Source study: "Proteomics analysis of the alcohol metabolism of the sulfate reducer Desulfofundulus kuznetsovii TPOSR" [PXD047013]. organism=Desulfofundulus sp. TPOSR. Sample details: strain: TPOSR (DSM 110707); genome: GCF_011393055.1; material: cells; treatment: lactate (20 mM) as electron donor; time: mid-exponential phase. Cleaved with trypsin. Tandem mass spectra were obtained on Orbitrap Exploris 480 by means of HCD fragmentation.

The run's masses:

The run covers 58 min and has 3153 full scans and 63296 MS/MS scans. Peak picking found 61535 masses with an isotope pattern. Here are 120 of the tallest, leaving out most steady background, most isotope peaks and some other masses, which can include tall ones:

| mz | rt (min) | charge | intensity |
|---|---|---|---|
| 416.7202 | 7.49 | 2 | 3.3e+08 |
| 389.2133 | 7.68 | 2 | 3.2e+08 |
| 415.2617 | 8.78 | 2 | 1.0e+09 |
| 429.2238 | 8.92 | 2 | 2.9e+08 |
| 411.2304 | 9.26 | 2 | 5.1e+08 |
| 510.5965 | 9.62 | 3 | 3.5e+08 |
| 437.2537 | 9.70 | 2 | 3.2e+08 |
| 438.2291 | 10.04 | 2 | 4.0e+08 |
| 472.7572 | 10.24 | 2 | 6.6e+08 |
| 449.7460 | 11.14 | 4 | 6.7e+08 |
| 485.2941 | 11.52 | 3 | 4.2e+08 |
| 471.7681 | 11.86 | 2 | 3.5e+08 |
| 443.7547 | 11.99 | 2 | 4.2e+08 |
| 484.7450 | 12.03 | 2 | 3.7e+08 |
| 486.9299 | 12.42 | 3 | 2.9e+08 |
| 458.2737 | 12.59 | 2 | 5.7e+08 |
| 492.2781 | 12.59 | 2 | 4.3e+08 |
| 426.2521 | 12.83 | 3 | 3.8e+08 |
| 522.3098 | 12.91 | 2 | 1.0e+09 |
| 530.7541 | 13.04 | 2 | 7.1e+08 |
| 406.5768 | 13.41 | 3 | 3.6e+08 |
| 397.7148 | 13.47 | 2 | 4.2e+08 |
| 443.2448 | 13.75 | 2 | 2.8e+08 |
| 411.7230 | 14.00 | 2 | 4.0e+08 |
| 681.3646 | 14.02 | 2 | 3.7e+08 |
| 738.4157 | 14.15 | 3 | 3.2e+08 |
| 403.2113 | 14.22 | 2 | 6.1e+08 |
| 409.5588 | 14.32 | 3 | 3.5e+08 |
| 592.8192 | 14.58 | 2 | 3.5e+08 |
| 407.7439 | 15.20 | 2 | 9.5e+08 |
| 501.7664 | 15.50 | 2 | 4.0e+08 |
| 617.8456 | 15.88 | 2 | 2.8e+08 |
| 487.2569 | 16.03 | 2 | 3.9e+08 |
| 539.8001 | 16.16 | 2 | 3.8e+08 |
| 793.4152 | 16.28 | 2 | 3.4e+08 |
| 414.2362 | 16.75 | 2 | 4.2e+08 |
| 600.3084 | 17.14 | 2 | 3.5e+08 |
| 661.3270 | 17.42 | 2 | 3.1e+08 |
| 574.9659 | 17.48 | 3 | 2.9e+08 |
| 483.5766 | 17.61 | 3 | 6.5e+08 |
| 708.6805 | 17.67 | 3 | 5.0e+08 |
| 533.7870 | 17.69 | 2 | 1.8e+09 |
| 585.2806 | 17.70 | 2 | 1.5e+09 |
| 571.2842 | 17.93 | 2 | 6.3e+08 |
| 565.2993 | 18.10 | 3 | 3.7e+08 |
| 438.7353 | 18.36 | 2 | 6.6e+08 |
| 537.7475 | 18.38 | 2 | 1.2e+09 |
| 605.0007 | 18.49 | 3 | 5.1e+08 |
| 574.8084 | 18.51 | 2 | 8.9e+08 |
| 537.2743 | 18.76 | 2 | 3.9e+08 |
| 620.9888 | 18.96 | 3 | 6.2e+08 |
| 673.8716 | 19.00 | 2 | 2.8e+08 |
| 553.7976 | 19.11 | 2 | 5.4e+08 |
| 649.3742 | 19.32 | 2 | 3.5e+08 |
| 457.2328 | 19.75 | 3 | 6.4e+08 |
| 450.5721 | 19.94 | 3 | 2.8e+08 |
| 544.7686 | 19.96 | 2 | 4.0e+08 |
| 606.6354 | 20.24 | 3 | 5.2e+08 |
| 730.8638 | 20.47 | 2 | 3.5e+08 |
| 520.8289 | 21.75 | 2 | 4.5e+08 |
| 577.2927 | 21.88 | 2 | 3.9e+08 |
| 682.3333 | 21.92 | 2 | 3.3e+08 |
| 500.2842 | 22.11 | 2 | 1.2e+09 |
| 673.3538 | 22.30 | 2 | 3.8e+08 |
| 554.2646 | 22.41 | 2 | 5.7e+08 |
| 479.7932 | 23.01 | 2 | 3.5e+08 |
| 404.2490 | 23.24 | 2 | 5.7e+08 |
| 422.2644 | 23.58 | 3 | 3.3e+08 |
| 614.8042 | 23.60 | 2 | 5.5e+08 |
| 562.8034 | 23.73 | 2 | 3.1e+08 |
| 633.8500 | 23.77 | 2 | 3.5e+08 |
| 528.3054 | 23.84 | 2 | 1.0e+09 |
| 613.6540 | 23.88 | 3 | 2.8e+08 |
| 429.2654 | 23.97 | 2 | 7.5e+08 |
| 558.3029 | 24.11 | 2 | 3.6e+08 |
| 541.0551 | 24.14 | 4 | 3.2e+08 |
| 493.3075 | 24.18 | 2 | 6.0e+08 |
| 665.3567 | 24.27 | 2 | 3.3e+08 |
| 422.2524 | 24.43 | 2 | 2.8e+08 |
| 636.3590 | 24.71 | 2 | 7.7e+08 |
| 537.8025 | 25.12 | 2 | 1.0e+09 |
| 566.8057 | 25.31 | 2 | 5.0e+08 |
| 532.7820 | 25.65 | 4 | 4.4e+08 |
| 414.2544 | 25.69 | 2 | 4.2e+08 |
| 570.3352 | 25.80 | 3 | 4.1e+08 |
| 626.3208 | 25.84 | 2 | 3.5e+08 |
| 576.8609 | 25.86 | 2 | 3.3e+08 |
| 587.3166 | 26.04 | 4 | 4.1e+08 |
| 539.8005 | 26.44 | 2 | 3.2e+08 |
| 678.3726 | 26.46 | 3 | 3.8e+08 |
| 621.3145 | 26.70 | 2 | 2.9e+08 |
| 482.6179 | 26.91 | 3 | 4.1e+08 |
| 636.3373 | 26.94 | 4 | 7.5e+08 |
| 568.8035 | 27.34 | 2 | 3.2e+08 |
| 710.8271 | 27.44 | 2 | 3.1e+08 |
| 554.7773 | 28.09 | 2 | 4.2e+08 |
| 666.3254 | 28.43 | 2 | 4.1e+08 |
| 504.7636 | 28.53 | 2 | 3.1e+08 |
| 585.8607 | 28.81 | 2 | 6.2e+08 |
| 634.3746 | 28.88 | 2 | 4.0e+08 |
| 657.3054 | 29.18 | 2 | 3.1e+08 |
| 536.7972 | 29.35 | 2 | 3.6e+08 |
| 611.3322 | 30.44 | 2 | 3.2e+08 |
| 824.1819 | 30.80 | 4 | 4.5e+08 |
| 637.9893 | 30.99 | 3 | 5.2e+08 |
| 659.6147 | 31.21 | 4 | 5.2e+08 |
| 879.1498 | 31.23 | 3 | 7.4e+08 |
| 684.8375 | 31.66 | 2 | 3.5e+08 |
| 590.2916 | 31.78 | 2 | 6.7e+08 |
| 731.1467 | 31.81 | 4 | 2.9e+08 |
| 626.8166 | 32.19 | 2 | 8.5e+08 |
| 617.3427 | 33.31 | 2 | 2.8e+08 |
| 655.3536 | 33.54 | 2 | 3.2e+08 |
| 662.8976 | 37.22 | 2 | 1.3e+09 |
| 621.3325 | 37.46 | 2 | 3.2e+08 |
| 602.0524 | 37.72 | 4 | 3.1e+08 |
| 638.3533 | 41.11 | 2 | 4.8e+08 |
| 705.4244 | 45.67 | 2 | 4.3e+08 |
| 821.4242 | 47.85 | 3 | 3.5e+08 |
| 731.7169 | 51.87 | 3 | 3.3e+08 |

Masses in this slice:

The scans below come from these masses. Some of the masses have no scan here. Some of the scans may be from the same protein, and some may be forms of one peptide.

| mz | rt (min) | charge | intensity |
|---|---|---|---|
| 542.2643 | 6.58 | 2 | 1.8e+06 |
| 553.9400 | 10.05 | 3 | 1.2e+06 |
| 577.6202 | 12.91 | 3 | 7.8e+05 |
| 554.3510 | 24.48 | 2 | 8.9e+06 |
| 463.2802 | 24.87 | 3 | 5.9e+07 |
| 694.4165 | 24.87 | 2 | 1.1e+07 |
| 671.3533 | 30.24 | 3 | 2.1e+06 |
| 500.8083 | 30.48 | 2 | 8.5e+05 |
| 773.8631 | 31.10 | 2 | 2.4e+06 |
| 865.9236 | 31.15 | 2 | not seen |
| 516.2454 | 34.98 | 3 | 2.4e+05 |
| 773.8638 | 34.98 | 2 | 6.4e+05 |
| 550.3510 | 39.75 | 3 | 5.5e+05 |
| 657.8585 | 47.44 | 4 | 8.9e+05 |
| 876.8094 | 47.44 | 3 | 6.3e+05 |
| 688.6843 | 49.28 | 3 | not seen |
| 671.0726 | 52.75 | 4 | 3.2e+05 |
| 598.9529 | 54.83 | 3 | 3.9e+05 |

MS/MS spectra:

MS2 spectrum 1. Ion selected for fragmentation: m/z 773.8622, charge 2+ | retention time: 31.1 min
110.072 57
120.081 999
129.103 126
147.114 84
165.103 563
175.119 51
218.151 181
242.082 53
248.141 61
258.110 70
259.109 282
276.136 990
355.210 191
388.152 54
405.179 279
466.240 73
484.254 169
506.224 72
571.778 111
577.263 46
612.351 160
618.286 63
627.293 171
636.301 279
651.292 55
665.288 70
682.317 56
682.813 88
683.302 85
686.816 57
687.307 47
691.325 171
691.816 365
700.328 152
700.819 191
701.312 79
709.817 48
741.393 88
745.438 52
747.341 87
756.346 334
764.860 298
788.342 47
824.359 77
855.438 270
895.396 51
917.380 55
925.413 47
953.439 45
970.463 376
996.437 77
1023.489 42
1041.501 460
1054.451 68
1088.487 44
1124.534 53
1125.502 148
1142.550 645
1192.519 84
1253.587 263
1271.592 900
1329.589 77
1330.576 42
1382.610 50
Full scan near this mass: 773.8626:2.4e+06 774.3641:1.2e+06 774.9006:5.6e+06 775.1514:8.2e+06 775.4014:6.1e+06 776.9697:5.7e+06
Peptide: FQETADNEKEHAK
Confidence in the match: 99%
Peak labels: 147.114 is y1, 218.151 is y2, 355.210 is y3, 484.254 is y4, 612.351 is y5, 741.393 is y6, 855.438 is y7, 970.463 is y8, 1041.501 is y9, 1142.550 is y10, 571.778 is y10++, 1271.592 is y11, 636.301 is y11++, 700.328 is y12++, 276.136 is b2, 405.179 is b3, 506.224 is b4, 577.263 is b5, 1192.519 is b10, 665.288 is b11++, 129.103 is y1-H2O, 466.240 is y4-H2O, 953.439 is y8-NH3, 1023.489 is y9-H2O, 1124.534 is y10-H2O, 1253.587 is y11-H2O, 627.293 is y11-H2O++, 691.325 is y12-H2O++, 691.816 is y12-NH3++, 259.109 is b2-NH3, 388.152 is b3-NH3, 1382.610 is b12-H2O, 248.141 is a2, 764.860 is precursor-H2O++, 258.110 is QE internal, 110.072 is imm. H, 120.081 is imm. F

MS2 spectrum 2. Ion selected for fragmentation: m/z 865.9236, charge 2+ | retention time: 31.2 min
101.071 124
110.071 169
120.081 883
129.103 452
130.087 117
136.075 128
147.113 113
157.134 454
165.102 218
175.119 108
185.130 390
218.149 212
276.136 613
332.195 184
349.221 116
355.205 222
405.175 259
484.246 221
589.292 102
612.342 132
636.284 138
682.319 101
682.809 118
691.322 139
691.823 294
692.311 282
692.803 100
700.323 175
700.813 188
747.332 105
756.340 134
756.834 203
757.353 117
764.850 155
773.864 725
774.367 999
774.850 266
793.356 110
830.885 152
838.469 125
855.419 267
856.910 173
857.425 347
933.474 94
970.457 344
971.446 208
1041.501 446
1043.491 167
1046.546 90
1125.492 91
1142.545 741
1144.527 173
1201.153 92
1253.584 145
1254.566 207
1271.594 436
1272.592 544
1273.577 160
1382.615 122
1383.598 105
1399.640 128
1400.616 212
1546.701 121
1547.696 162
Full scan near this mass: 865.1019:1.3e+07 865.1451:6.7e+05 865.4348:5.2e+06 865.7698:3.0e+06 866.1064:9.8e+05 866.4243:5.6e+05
Relative to scan 1, the neutral mass is about 184.12 Da heavier. Shared peaks include scan 1's y4, y5, y7, y8, y9, y10, y11 and y12++. Shifted by that mass, divided by the ion's charge: that scan's b3 to 589.292 (b5 here), b11++ to 757.353 (b13++ here).
Peptide: AIFQETADNEKEHAK
Confidence in the match: 99%
Peak labels: 147.113 is y1, 218.149 is y2, 355.205 is y3, 484.246 is y4, 612.342 is y5, 855.419 is y7, 970.457 is y8, 1041.501 is y9, 1142.545 is y10, 1271.594 is y11, 636.284 is y11++, 1399.640 is y12, 700.323 is y12++, 1546.701 is y13, 773.864 is y13++, 185.130 is b2, 332.195 is b3, 589.292 is b5, 757.353 is b13++, 129.103 is y1-H2O, 130.087 is y1-NH3, 1253.584 is y11-H2O, 1254.566 is y11-NH3, 1382.615 is y12-NH3, 691.322 is y12-H2O++, 691.823 is y12-NH3++, 764.850 is y13-H2O++, 157.134 is a2, 856.910 is precursor-H2O++, 857.425 is precursor-NH3++, 276.136 is FQ internal, 405.175 is FQE internal, 101.071 is imm. Q, 110.071 is imm. H, 120.081 is imm. F, 774.367 is y13++ isotope, 1272.592 is y11 isotope, 1547.696 is y13 isotope

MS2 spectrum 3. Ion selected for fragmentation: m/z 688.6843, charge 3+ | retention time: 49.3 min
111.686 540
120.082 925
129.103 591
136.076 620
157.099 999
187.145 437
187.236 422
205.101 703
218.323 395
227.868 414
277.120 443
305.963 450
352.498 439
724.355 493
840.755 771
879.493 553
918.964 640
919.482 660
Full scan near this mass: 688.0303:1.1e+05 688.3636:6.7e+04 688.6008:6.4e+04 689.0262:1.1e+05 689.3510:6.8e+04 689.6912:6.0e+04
Peptide: none found

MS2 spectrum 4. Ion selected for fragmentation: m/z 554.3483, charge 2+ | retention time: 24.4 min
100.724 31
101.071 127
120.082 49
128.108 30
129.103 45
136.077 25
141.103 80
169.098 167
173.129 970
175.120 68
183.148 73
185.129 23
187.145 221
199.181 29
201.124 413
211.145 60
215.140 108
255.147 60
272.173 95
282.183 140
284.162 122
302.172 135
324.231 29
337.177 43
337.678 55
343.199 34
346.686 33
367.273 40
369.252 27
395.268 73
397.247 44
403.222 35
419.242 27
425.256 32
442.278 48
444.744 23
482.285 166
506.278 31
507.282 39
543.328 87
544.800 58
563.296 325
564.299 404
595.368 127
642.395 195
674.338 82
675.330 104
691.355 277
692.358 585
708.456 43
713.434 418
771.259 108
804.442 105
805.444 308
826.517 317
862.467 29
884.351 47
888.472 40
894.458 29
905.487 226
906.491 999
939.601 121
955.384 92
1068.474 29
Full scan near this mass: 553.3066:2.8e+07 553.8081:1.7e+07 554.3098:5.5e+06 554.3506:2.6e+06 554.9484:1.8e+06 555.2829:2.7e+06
Peptide: APIIAVTPVAR
Confidence in the match: 99%
Peak labels: 175.120 is y1, 442.278 is y4, 543.328 is y5, 642.395 is y6, 713.434 is y7, 826.517 is y8, 939.601 is y9, 169.098 is b2, 282.183 is b3, 395.268 is b4, 425.256 is y4-NH3, 141.103 is a2, 367.273 is a4

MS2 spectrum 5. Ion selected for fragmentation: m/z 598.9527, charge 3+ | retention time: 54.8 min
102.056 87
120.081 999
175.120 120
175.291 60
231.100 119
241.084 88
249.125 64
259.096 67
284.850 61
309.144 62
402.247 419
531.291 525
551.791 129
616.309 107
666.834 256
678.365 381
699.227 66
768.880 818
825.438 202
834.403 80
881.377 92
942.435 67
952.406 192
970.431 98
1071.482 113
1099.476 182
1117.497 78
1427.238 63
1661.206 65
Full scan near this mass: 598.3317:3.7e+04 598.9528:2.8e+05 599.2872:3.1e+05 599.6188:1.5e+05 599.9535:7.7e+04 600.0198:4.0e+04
Peptide: EEGFTEIAAFFEGVAR + a sodium ion in place of a proton (+21.982 Da) (site open)
Confidence in the match: 90%
Peak labels: 175.120 is y1, 402.247 is y4, 531.291 is y5, 678.365 is y6, 825.438 is y7, 616.309 is y11++, 666.834 is y12++, 768.880 is y14++, 259.096 is b2, 970.431 is b9, 1117.497 is b10, 241.084 is b2-H2O, 881.377 is b8-H2O, 952.406 is b9-H2O, 1099.476 is b10-H2O, 102.056 is a1, 231.100 is a2, 249.125 is FT internal, 120.081 is imm. F

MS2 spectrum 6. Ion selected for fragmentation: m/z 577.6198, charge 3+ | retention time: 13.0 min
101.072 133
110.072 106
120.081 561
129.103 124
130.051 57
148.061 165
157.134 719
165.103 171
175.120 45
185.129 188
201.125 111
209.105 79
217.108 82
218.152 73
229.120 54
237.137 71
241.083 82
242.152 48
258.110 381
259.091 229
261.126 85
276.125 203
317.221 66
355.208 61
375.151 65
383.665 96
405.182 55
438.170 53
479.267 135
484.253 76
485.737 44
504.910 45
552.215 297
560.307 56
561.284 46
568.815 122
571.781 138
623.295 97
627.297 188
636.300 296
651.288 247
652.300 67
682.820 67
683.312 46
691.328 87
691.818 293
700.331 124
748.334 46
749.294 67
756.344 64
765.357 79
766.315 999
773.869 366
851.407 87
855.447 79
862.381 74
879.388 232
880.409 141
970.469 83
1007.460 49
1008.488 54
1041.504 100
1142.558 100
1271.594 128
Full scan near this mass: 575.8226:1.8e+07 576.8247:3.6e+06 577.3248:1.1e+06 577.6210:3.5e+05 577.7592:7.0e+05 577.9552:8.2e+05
The same neutral mass as scan 2, in a different charge state, but 18 min earlier. Shared peaks include scan 2's y3, y4, y8, y9, y10, y11, y12++ and y13++.
Peptide: AIFQETADNEKEHAK
Confidence in the match: 99%
Peak labels: 218.152 is y2, 355.208 is y3, 484.253 is y4, 855.447 is y7, 970.469 is y8, 485.737 is y8++, 1041.504 is y9, 1142.558 is y10, 571.781 is y10++, 1271.594 is y11, 636.300 is y11++, 700.331 is y12++, 773.869 is y13++, 185.129 is b2, 129.103 is y1-H2O, 201.125 is y2-NH3, 627.297 is y11-H2O++, 691.328 is y12-H2O++, 691.818 is y12-NH3++, 765.357 is y13-NH3++, 157.134 is a2, 209.105 is HA internal, 258.110 is QE internal, 405.182 is FQE internal, 101.072 is imm. Q, 110.072 is imm. H, 120.081 is imm. F

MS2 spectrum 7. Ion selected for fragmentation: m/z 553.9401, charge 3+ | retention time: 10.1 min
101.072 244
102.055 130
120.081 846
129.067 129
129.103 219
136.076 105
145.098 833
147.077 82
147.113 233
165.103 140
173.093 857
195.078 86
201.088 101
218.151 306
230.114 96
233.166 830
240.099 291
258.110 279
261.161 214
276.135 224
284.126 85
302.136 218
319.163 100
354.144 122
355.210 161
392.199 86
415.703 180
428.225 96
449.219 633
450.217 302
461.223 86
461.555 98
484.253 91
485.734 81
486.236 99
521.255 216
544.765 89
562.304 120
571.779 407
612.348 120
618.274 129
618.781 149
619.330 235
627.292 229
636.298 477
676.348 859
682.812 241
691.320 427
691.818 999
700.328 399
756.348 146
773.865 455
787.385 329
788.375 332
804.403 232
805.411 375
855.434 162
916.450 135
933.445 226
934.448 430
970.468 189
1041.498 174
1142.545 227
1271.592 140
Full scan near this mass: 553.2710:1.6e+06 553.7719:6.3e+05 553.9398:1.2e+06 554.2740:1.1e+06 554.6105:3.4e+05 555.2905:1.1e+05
Against scan 2, the neutral mass is about 71.03 Da lighter. The peaks in common include that scan's y7, y8, y9, y10, y11, y11++, y12++ and y13++. Shifted by that mass: that scan's b3 to 261.161 (b2 here).
Peptide: IFQETADNEKEHAK
Confidence in the match: 99%
Peak labels: 147.113 is y1, 218.151 is y2, 355.210 is y3, 484.253 is y4, 612.348 is y5, 855.434 is y7, 428.225 is y7++, 970.468 is y8, 485.734 is y8++, 1041.498 is y9, 521.255 is y9++, 1142.545 is y10, 571.779 is y10++, 1271.592 is y11, 636.298 is y11++, 700.328 is y12++, 773.865 is y13++, 261.161 is b2, 129.103 is y1-H2O, 627.292 is y11-H2O++, 691.320 is y12-H2O++, 691.818 is y12-NH3++, 233.166 is a2, 145.098 is TA-CO internal, 173.093 is TA internal, 230.114 is QE-CO internal, 240.099 is QE-H2O internal, 258.110 is QE internal, 276.135 is FQ internal, 284.126 is ETA-H2O internal, 302.136 is ETA internal, 101.072 is imm. Q, 102.055 is imm. E, 120.081 is imm. F, 486.236 is y8++ isotope

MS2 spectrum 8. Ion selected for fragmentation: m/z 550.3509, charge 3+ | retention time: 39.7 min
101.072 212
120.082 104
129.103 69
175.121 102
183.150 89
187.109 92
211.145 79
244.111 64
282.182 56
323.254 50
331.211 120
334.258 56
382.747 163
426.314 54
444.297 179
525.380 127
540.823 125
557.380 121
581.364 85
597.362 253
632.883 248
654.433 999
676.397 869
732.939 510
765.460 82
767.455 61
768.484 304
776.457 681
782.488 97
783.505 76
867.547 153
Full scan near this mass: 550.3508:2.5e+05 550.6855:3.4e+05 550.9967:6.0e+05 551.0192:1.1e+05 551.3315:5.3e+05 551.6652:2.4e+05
Peptide: KLALVWGVQPLLVGR
Confidence in the match: 99%
Peak labels: 175.121 is y1, 331.211 is y3, 444.297 is y4, 557.380 is y5, 654.433 is y6, 782.488 is y7, 426.314 is b4, 525.380 is b5, 768.484 is b7, 867.547 is b8, 765.460 is y7-NH3, 101.072 is imm. Q

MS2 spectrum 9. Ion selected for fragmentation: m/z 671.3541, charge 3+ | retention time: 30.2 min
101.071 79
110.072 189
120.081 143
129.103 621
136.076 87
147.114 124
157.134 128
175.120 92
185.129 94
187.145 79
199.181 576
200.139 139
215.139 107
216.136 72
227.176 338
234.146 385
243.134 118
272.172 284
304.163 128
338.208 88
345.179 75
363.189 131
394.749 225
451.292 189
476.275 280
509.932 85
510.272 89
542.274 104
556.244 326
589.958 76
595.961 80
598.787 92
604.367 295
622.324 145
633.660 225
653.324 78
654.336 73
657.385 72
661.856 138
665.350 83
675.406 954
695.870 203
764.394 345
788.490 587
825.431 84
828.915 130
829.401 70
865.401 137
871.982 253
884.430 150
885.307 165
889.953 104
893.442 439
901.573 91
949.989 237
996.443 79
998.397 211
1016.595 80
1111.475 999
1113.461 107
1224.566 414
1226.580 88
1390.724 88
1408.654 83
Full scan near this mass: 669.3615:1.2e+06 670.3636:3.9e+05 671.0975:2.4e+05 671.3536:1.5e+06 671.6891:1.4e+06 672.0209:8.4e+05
Peptide: ILEEHGADMDIIAKIESK
Confidence in the match: 99%
Peak labels: 147.114 is y1, 234.146 is y2, 363.189 is y3, 476.275 is y4, 604.367 is y5, 675.406 is y6, 338.208 is y6++, 788.490 is y7, 394.749 is y7++, 901.573 is y8, 451.292 is y8++, 1016.595 is y9, 1390.724 is y13, 695.870 is y13++, 764.394 is y14++, 828.915 is y15++, 893.442 is y16++, 595.961 is y16+++, 949.989 is y17++, 633.660 is y17+++, 227.176 is b2, 622.324 is b5, 865.401 is b8, 996.443 is b9, 1111.475 is b10, 556.244 is b10++, 1224.566 is b11, 825.431 is b15++, 889.953 is b16++, 129.103 is y1-H2O, 216.136 is y2-H2O, 345.179 is y3-H2O, 657.385 is y6-H2O, 884.430 is y16-H2O++, 199.181 is a2, 665.350 is precursor-H2O+++, 157.134 is IA-CO internal, 185.129 is IA internal, 200.139 is AK internal, 215.139 is LE-CO internal, 243.134 is LE internal, 110.072 is imm. H

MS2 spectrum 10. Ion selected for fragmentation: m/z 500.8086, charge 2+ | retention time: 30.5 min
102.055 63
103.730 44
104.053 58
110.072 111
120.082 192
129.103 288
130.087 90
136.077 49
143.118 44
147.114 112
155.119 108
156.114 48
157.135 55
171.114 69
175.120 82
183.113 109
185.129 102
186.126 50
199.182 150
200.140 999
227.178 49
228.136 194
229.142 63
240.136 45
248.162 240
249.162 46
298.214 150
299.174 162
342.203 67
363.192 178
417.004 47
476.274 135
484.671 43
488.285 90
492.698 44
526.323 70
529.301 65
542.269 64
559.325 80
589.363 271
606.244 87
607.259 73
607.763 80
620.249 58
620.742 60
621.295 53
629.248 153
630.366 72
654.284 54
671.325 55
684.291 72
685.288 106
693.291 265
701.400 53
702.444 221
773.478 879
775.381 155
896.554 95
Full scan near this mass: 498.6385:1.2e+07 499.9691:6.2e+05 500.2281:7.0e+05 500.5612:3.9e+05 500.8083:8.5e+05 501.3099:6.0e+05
Peptide: NIAILLDTK
Confidence in the match: 99%
Peak labels: 147.114 is y1, 248.162 is y2, 363.192 is y3, 476.274 is y4, 589.363 is y5, 702.444 is y6, 773.478 is y7, 228.136 is b2, 299.174 is b3, 129.103 is y1-H2O, 130.087 is y1-NH3, 200.140 is a2, 157.135 is IA-CO internal, 185.129 is IA internal, 199.182 is IL-CO internal, 227.178 is IL internal, 298.214 is IAI internal, 342.203 is LLD internal

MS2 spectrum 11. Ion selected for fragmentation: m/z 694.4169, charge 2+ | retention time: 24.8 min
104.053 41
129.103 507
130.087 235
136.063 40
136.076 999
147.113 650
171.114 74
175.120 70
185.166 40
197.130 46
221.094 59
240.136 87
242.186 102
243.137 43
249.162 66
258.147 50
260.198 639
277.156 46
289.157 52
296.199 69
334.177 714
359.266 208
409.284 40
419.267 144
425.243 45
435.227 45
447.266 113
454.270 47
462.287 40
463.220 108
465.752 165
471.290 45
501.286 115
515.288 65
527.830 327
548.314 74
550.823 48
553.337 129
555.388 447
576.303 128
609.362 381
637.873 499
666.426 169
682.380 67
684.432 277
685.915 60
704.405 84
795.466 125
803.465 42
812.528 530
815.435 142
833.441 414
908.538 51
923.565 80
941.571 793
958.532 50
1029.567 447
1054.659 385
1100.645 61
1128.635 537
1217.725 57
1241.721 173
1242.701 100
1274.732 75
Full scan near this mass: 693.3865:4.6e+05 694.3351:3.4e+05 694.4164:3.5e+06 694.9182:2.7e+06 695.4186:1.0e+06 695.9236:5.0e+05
Peptide: LGYLEKEPVVLK
Confidence in the match: 99%
Peak labels: 147.113 is y1, 260.198 is y2, 359.266 is y3, 555.388 is y5, 684.432 is y6, 812.528 is y7, 941.571 is y8, 471.290 is y8++, 1054.659 is y9, 527.830 is y9++, 1217.725 is y10, 609.362 is y10++, 1274.732 is y11, 637.873 is y11++, 171.114 is b2, 334.177 is b3, 447.266 is b4, 576.303 is b5, 704.405 is b6, 833.441 is b7, 465.752 is b8++, 1029.567 is b9, 515.288 is b9++, 1128.635 is b10, 1241.721 is b11, 129.103 is y1-H2O, 130.087 is y1-NH3, 242.186 is y2-H2O, 666.426 is y6-H2O, 923.565 is y8-H2O, 462.287 is y8-H2O++, 815.435 is b7-H2O, 419.267 is a4, 548.314 is a5, 1100.645 is a10, 197.130 is PV internal, 221.094 is GY internal, 240.136 is EK-H2O internal, 243.137 is LE internal, 249.162 is YL-CO internal, 258.147 is EK internal, 277.156 is YL internal, 296.199 is PVV internal, 409.284 is PVVL internal, 425.243 is EPVV internal, 454.270 is KEPV internal, 463.220 is GYLE internal, 136.076 is imm. Y

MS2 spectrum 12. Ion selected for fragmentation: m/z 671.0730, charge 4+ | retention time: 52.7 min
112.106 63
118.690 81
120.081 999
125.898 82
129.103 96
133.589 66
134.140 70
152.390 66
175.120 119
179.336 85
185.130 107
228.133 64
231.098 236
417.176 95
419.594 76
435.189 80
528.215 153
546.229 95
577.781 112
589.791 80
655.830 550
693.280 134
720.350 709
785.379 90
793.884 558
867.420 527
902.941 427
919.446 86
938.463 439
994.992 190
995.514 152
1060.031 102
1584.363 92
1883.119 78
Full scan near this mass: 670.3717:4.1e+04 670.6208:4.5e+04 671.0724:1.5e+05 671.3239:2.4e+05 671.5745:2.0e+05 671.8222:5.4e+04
Peptide: EEGFTEIAAFFEGVARVEEEHER
Confidence in the match: 90%
Peak labels: 175.120 is y1, 577.781 is y9++, 655.830 is y11++, 720.350 is y12++, 793.884 is y13++, 867.420 is y14++, 902.941 is y15++, 938.463 is y16++, 994.992 is y17++, 693.280 is b6, 785.379 is y13-NH3++, 546.229 is b5-H2O, 231.098 is a2, 185.130 is IA internal, 228.133 is GVA internal, 435.189 is EGFT internal, 120.081 is imm. F

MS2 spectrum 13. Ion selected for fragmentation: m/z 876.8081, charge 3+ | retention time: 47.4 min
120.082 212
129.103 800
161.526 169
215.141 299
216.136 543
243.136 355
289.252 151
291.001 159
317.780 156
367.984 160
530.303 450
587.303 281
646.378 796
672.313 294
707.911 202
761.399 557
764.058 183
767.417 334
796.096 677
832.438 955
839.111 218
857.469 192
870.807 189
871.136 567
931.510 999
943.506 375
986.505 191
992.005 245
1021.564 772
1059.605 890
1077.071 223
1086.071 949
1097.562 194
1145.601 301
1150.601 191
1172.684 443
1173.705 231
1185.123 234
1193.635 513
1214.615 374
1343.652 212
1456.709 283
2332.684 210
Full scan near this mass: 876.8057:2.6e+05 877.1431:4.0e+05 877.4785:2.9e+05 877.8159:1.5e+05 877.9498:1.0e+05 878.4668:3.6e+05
Peptide: IESKEGVENLDEIIKVADGIMVAR
Confidence in the match: 99%
Peak labels: 646.378 is y6, 761.399 is y7, 832.438 is y8, 931.510 is y9, 1059.605 is y10, 530.303 is y10++, 1172.684 is y11, 707.911 is y13++, 943.506 is y17++, 1021.564 is y19++, 1086.071 is y20++, 1193.635 is y22++, 796.096 is y22+++, 839.111 is y23+++, 243.136 is b2, 587.303 is b5, 1343.652 is b12, 672.313 is b12++, 1456.709 is b13, 992.005 is b18++, 1077.071 is b20++, 1185.123 is y22-NH3++, 215.141 is a2, 870.807 is precursor-H2O+++, 871.136 is precursor-NH3+++, 216.136 is SK internal

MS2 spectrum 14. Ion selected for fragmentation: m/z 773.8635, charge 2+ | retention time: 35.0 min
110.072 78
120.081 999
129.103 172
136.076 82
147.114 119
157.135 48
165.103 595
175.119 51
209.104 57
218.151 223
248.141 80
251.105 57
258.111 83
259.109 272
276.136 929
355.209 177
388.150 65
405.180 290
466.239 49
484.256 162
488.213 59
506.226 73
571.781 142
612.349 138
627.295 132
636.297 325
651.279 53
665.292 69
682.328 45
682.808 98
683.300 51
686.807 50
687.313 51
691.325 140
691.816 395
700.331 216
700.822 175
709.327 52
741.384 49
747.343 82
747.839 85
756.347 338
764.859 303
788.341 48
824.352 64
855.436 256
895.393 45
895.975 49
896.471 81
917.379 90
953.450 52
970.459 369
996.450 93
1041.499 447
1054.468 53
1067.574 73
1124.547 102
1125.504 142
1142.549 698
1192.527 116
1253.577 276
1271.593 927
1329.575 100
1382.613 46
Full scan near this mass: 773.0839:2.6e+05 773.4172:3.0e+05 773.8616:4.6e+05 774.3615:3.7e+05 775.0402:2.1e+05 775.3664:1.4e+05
Same precursor as scan 1, but 4 min later. Recurring here: scan 1's y7, y8, y9, y10, y10++, y11, y11++ and y12++.
Peptide: FQETADNEKEHAK
Confidence in the match: 99%
Peak labels: 147.114 is y1, 218.151 is y2, 355.209 is y3, 484.256 is y4, 612.349 is y5, 741.384 is y6, 855.436 is y7, 970.459 is y8, 1041.499 is y9, 1142.549 is y10, 571.781 is y10++, 1271.593 is y11, 636.297 is y11++, 700.331 is y12++, 276.136 is b2, 405.180 is b3, 506.226 is b4, 1192.527 is b10, 1329.575 is b11, 665.292 is b11++, 129.103 is y1-H2O, 466.239 is y4-H2O, 1124.547 is y10-H2O, 1253.577 is y11-H2O, 627.295 is y11-H2O++, 691.325 is y12-H2O++, 259.109 is b2-NH3, 388.150 is b3-NH3, 488.213 is b4-H2O, 1382.613 is b12-H2O, 248.141 is a2, 764.859 is precursor-H2O++, 209.104 is HA internal, 258.111 is QE internal, 110.072 is imm. H, 120.081 is imm. F

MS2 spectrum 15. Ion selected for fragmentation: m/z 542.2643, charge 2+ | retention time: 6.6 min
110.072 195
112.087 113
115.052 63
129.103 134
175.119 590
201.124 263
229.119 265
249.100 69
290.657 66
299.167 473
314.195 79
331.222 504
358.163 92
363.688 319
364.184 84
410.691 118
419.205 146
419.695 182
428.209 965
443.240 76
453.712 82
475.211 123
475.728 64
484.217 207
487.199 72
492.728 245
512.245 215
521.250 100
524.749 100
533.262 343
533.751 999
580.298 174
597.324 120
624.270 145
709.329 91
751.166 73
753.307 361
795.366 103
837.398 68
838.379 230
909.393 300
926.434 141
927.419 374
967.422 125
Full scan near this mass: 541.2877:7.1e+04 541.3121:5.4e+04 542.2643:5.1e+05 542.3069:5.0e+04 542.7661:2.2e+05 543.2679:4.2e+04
Peptide: VEEEHERR
Confidence in the match: 99%
Peak labels: 175.119 is y1, 331.222 is y2, 597.324 is y4, 299.167 is y4++, 363.688 is y5++, 428.209 is y6++, 492.728 is y7++, 229.119 is b2, 358.163 is b3, 487.199 is b4, 624.270 is b5, 753.307 is b6, 314.195 is y2-NH3, 443.240 is y3-NH3, 580.298 is y4-NH3, 290.657 is y4-NH3++, 709.329 is y5-NH3, 837.398 is y6-H2O, 838.379 is y6-NH3, 419.205 is y6-H2O++, 419.695 is y6-NH3++, 967.422 is y7-NH3, 484.217 is y7-NH3++, 201.124 is a2, 533.262 is precursor-H2O++, 533.751 is precursor-NH3++, 110.072 is imm. H, 112.087 is imm. R-NH3

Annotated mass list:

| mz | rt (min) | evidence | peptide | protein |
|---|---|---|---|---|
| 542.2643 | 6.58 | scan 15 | VEEEHERR | Rubrerythrin (A0A1M6LTK3) |
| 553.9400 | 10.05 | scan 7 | IFQETADNEKEHAK | Rubrerythrin (A0A1M6LTK3) |
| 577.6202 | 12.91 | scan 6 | AIFQETADNEKEHAK | Rubrerythrin (A0A1M6LTK3) |
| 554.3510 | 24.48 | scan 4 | APIIAVTPVAR | Pyruvate kinase (A0A1M6K6L6) |
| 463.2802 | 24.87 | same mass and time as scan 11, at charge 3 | LGYLEKEPVVLK | Pyruvate kinase (A0A1M6K6L6) |
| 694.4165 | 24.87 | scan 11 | LGYLEKEPVVLK | Pyruvate kinase (A0A1M6K6L6) |
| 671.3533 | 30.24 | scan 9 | ILEEHGADMDIIAKIESK | Pyruvate kinase (A0A1M6K6L6) |
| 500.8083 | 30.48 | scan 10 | NIAILLDTK | Pyruvate kinase (A0A1M6K6L6) |
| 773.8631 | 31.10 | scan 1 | FQETADNEKEHAK | Rubrerythrin (A0A1M6LTK3) |
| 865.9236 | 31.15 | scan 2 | AIFQETADNEKEHAK | Rubrerythrin (A0A1M6LTK3) |
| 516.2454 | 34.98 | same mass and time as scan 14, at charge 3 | FQETADNEKEHAK | Rubrerythrin (A0A1M6LTK3) |
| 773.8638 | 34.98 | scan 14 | FQETADNEKEHAK | Rubrerythrin (A0A1M6LTK3) |
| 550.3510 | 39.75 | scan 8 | KLALVWGVQPLLVGR | Pyruvate kinase (A0A1M6K6L6) |
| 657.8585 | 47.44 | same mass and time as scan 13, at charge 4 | IESKEGVENLDEIIKVADGIMVAR | Pyruvate kinase (A0A1M6K6L6) |
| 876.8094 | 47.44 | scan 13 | IESKEGVENLDEIIKVADGIMVAR | Pyruvate kinase (A0A1M6K6L6) |
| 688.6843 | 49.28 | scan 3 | unlabelled | - |
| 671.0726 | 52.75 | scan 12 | EEGFTEIAAFFEGVARVEEEHER | Rubrerythrin (A0A1M6LTK3) |
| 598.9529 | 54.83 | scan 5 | EEGFTEIAAFFEGVAR plus a sodium ion in place of a proton (+21.982 Da), site not determined | Rubrerythrin (A0A1M6LTK3) |

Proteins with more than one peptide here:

- Scans 1, 2, 5, 6, 7, 12, 14 and 15: 6 peptides of Rubrerythrin (SAMN02745219_03239, A0A1M6LTK3, Desulfofundulus thermosubterraneus). These scans cover residues 44-58 and 98-121 of its 178 residues.
- Scans 4, 8, 9, 10, 11 and 13: 6 peptides of Pyruvate kinase (SAMN02745219_02798, A0A1M6K6L6, Desulfofundulus thermosubterraneus). These scans cover residues 60-68, 74-85, 204-241, 393-403 and 407-421 of its 583 residues.